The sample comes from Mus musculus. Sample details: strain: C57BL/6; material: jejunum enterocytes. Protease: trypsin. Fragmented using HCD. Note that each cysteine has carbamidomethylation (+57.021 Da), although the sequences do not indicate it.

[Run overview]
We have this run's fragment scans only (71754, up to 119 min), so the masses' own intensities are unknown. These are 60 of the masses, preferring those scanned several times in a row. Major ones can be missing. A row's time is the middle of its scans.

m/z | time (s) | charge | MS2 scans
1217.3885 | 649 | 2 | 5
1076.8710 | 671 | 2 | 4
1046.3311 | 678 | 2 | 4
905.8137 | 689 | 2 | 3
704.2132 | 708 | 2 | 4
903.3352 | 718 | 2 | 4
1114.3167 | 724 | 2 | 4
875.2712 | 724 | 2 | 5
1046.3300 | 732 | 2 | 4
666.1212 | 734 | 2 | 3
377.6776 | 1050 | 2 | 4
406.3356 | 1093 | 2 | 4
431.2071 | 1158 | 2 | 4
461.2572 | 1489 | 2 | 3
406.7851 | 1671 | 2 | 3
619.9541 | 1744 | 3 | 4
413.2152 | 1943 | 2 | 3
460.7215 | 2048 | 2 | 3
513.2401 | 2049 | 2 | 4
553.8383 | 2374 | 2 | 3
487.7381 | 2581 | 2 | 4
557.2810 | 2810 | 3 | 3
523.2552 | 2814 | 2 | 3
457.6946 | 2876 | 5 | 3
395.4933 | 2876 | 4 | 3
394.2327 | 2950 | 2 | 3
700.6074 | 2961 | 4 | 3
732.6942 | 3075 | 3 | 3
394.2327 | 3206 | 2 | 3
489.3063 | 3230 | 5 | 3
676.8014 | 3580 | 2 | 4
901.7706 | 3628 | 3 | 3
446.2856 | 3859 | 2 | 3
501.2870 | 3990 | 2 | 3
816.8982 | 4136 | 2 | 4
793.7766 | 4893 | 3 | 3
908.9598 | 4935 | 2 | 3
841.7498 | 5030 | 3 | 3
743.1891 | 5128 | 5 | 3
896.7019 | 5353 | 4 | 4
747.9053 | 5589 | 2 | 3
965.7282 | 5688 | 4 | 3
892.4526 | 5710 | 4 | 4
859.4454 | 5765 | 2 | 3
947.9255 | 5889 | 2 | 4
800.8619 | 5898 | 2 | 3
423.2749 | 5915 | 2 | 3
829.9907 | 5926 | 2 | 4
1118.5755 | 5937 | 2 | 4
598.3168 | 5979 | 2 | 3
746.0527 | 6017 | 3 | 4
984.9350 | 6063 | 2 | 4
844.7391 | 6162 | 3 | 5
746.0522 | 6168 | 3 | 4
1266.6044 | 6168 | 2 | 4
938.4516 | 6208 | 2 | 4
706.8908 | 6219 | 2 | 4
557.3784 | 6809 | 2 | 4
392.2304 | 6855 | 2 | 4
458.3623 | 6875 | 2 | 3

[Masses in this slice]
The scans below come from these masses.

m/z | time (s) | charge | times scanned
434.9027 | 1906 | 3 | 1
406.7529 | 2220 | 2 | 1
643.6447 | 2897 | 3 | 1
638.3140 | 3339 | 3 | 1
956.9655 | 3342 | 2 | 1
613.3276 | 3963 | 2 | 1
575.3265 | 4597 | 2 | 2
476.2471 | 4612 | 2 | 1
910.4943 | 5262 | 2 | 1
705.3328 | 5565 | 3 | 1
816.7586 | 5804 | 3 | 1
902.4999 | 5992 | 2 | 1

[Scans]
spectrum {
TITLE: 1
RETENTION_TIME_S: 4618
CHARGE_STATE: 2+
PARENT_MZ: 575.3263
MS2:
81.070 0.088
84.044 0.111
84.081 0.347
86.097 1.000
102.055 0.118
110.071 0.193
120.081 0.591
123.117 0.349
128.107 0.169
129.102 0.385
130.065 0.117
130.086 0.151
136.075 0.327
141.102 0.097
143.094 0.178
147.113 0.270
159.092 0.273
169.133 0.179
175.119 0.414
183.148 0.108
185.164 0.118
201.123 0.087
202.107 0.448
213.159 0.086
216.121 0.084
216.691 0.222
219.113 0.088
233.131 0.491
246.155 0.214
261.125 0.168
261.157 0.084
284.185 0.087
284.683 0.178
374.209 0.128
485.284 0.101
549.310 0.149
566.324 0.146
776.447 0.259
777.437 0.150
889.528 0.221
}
Top hit: M(ox)IINLAVFGR (prob. 0.85); something unlisted (prob. 0.15)
Marked peaks:
86.097 → imm. L/I
120.081 → imm. F
175.119 → y1
233.131 → a2
261.125 → b2
374.209 → b3
549.310 → y5
566.324 → prec-H2O(2+)
776.447 → y7
889.528 → y8

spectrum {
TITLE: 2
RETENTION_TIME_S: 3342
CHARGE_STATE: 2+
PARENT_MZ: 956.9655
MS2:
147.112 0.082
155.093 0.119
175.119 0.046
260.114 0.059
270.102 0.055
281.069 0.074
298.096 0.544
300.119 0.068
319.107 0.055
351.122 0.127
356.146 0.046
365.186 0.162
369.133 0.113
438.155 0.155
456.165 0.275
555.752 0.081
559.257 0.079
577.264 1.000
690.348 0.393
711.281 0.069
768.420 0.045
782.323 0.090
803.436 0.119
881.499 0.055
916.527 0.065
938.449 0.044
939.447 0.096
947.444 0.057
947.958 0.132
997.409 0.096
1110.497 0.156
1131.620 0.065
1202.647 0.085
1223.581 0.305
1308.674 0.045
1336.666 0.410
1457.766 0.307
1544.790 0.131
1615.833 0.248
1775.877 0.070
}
Top hit: HCASPSAASQLILPDSMK (prob. 0.99)
Marked peaks:
147.112 → y1
270.102 → a2
298.096 → b2
300.119 → int. PDS
319.107 → int. CAS
351.122 → b3-H2O
365.186 → y3
369.133 → b3
438.155 → b4-H2O
456.165 → b4
555.752 → b11(2+)
559.257 → y5-H2O
577.264 → y5
690.348 → y6
711.281 → b7
782.323 → b8
803.436 → y7
947.958 → prec-H2O(2+)
997.409 → b10
1110.497 → b11
1202.647 → y11
1223.581 → b12
1308.674 → a13
1336.666 → b13
1457.766 → y14
1544.790 → y15
1615.833 → y16
1775.877 → y17

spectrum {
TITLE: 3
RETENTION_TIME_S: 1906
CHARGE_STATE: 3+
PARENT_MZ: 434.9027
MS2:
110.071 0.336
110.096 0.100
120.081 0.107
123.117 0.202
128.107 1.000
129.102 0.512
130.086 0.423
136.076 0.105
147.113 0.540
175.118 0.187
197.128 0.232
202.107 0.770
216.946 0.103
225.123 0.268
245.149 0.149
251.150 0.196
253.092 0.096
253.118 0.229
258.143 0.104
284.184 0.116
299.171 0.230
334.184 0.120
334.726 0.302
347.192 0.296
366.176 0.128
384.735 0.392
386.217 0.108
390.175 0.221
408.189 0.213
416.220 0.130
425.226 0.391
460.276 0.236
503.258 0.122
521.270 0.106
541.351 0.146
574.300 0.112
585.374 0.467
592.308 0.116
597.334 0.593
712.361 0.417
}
Top hit: no confident match

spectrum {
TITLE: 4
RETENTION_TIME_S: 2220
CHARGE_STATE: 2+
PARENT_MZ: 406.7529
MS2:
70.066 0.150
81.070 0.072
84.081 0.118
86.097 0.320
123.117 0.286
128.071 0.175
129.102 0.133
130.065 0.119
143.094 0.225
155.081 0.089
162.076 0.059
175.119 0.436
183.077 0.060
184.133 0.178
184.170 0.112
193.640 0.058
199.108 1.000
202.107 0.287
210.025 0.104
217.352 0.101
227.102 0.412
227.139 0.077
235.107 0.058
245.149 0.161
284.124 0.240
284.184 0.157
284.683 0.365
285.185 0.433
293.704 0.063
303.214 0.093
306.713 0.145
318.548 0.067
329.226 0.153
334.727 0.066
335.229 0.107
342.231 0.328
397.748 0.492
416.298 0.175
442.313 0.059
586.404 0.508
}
Top hit: (+26)-EAGLLKR (prob. 0.80); something unlisted (prob. 0.20)
Marked peaks:
84.081 → imm. K-NH3
86.097 → imm. L/I
128.071 → a1
175.119 → y1
199.108 → a2
227.102 → b2
284.124 → b3
293.704 → y5(2+)
303.214 → y2
329.226 → y6(2+)
397.748 → prec-H2O(2+)
416.298 → y3
586.404 → y5

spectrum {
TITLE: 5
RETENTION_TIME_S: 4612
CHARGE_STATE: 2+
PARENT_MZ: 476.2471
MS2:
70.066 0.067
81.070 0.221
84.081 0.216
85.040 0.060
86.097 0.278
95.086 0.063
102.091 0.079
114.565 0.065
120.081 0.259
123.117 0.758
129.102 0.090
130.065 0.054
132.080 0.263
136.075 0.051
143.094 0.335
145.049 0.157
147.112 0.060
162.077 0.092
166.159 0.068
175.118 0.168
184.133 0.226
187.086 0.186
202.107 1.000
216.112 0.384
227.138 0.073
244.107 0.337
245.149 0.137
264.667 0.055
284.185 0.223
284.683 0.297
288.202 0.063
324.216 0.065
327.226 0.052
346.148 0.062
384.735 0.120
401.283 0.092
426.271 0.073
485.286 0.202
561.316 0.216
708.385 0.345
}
Top hit: GWFCLLR (prob. 0.99)
Marked peaks:
86.097 → imm. L/I
120.081 → imm. F
175.118 → y1
216.112 → a2
244.107 → b2
288.202 → y2
401.283 → y3
561.316 → y4
708.385 → y5

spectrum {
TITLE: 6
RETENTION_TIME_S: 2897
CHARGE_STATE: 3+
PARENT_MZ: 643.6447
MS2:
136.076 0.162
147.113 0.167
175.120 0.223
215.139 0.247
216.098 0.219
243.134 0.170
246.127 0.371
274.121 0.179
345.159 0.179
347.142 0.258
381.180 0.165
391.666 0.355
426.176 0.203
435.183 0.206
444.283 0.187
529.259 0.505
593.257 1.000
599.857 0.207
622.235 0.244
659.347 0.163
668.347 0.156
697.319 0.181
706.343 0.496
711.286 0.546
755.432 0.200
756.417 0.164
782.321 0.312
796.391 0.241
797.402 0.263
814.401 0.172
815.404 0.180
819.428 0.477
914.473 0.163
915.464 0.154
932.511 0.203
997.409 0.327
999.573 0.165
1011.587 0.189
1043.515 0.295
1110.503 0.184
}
Relative to scan 2, this peptide measures about 16.00 Da heavier. Shared peaks include scan 2's b7, b8, b10, b11 and y1. Shifted by that mass: that scan's y3 to 381.180, y5 to 593.257, y6 to 706.343, y7 to 819.428.
Top hit: HCASPSAASQLILPDSM(ox)K (prob. 0.99)
Marked peaks:
147.113 → y1
216.098 → int. SQ
345.159 → y6-NH3(2+)
347.142 → b7-H2O(2+)
381.180 → y3
391.666 → b8(2+)
426.176 → b9-H2O(2+)
435.183 → b9(2+)
529.259 → y5-CH4SO
593.257 → y5
622.235 → b6-H2O
706.343 → y6
711.286 → b7
755.432 → y7-CH4SO
782.321 → b8
819.428 → y7
932.511 → y8
997.409 → b10
1110.503 → b11

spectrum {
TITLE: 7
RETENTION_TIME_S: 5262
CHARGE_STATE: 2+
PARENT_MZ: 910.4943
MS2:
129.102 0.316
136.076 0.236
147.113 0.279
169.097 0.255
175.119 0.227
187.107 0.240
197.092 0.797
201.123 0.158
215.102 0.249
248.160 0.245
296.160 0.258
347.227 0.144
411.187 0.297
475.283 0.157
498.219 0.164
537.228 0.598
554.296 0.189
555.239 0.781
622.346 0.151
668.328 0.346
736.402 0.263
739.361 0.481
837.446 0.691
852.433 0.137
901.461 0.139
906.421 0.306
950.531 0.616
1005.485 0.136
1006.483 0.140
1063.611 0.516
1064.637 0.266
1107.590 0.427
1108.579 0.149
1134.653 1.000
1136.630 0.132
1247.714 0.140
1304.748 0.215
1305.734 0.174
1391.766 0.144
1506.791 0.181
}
Top hit: no reliable match

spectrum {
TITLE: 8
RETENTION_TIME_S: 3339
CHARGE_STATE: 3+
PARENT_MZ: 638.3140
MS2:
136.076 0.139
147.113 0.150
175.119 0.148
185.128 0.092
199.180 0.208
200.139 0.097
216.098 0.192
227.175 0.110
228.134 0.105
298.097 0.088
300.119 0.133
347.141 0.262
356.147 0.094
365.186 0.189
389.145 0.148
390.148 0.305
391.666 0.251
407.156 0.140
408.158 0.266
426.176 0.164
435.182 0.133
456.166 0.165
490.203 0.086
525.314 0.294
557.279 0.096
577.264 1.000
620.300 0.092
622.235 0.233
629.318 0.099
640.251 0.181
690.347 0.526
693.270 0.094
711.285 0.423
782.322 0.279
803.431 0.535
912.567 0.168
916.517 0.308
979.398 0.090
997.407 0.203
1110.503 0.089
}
The same neutral mass as scan 2, in a different charge state and at about the same time. Recurring here: scan 2's b8, b10, b11, y1, y3, y5, y6 and y7.
Top hit: HCASPSAASQLILPDSMK (prob. 0.99)
Marked peaks:
147.113 → y1
199.180 → int. LI-CO
216.098 → int. SQ
227.175 → int. LI
298.097 → b2
300.119 → int. PDS
347.141 → b7-H2O(2+)
356.147 → b7(2+)
365.186 → y3
391.666 → b8(2+)
426.176 → b9-H2O(2+)
435.182 → b9(2+)
456.166 → b4
490.203 → b10-H2O(2+)
577.264 → y5
622.235 → b6-H2O
640.251 → b6
690.347 → y6
693.270 → b7-H2O
711.285 → b7
782.322 → b8
803.431 → y7
916.517 → y8
979.398 → b10-H2O
997.407 → b10
1110.503 → b11

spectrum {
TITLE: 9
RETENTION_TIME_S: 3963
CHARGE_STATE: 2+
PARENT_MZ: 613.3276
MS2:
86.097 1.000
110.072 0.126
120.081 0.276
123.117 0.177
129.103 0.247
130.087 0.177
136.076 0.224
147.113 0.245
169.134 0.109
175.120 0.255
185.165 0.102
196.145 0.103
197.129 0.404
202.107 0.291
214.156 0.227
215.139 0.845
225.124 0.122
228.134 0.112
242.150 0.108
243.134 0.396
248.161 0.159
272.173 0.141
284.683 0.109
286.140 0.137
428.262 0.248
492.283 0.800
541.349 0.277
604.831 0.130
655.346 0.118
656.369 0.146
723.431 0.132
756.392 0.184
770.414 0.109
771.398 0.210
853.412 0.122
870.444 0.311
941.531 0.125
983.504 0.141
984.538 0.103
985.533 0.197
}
Top hit: ELLNTYPFTK (prob. 0.99)
Marked peaks:
86.097 → imm. L/I
120.081 → imm. F
129.103 → y1-H2O
130.087 → y1-NH3
136.076 → imm. Y
147.113 → y1
215.139 → a2
225.124 → b2-H2O
228.134 → int. LN
243.134 → b2
248.161 → y2
492.283 → y4
655.346 → y5
756.392 → y6
853.412 → y7-NH3
870.444 → y7

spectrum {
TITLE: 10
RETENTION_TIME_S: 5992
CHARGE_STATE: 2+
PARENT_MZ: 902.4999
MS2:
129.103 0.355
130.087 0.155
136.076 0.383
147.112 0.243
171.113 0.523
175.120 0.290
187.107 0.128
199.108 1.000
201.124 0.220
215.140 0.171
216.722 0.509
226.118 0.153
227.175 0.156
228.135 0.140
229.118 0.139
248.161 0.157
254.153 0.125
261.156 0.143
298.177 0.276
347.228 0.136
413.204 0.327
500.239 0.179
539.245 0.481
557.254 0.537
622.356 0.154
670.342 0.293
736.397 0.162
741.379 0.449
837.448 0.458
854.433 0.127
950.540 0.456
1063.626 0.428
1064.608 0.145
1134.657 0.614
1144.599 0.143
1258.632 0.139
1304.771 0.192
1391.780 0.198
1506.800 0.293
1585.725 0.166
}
Top hit: (+26)-TAVDSGIALLTNFQVTK (prob. 0.85); something unlisted (prob. 0.15)
Marked peaks:
129.103 → y1-H2O
130.087 → y1-NH3
147.112 → y1
171.113 → a2
199.108 → b2
201.124 → int. VT
215.140 → int. LT
227.175 → int. LL
228.135 → int. QV
248.161 → y2
298.177 → b3
347.228 → y3
413.204 → b4
500.239 → b5
539.245 → b6-H2O
557.254 → b6
622.356 → y5
670.342 → b7
736.397 → y6
741.379 → b8
837.448 → y7
950.540 → y8
1063.626 → y9
1134.657 → y10
1304.771 → y12
1391.780 → y13
1506.800 → y14

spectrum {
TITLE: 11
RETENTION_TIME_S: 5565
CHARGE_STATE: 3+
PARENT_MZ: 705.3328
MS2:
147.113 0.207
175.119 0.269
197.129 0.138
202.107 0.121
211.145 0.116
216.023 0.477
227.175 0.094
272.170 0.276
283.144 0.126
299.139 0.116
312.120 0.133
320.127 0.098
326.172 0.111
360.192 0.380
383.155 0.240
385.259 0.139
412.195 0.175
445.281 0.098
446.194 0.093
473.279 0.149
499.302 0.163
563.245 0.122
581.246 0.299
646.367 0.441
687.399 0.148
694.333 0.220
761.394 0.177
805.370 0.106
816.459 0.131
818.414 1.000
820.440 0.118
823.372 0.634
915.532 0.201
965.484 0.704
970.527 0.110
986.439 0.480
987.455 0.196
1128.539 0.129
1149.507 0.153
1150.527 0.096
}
Top hit: (ac)-ICHQIEYYFGDFNLPR (prob. 0.75); something unlisted (prob. 0.25)
Marked peaks:
175.119 → y1
211.145 → int. LP
272.170 → y2
385.259 → y3
412.195 → b6(2+)
499.302 → y4
563.245 → b4-H2O
581.246 → b4
646.367 → y5
694.333 → b5
761.394 → y6
805.370 → b6-H2O
818.414 → y7
823.372 → b6
965.484 → y8
986.439 → b7
1128.539 → y9
1149.507 → b8

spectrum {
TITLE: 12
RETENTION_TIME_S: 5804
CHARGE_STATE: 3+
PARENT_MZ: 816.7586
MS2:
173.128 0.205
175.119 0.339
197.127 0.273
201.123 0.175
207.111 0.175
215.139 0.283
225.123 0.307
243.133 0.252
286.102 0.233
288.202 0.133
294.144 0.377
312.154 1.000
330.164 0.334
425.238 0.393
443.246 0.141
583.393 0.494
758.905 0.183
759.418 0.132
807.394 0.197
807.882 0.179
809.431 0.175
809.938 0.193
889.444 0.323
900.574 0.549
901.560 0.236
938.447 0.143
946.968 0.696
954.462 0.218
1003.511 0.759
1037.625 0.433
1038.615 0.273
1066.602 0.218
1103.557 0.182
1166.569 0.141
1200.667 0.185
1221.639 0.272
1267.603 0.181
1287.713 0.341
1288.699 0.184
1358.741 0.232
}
Top hit: (ac)-LSSIIDCTGTASYHGFLPVLVR (prob. 0.85); something unlisted (prob. 0.15)
Marked peaks:
173.128 → int. SI-CO
175.119 → y1
197.127 → int. PV
201.123 → int. SI
215.139 → a2
225.123 → b2-H2O
243.133 → b2
312.154 → b3-H2O
330.164 → b3
425.238 → b4-H2O
443.246 → b4
583.393 → y5
758.905 → y14(2+)
809.431 → y15(2+)
809.938 → y15(2+)+i
889.444 → y16(2+)
900.574 → y8
938.447 → y17-NH3(2+)
946.968 → y17(2+)
1003.511 → y18(2+)
1037.625 → y9
1103.557 → y20(2+)
1200.667 → y10
1287.713 → y11
1358.741 → y12

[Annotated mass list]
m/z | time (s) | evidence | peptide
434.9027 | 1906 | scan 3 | not assigned
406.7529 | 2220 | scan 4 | (+26)-EAGLLKR (uncertain)
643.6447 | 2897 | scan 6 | HCASPSAASQLILPDSM(ox)K
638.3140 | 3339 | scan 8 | HCASPSAASQLILPDSMK
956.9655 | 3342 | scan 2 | HCASPSAASQLILPDSMK
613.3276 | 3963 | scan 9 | ELLNTYPFTK
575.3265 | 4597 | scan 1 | M(ox)IINLAVFGR
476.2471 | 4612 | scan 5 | GWFCLLR
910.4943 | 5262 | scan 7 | not assigned
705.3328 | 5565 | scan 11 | (ac)-ICHQIEYYFGDFNLPR (uncertain)
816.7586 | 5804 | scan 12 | (ac)-LSSIIDCTGTASYHGFLPVLVR
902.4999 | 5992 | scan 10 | (+26)-TAVDSGIALLTNFQVTK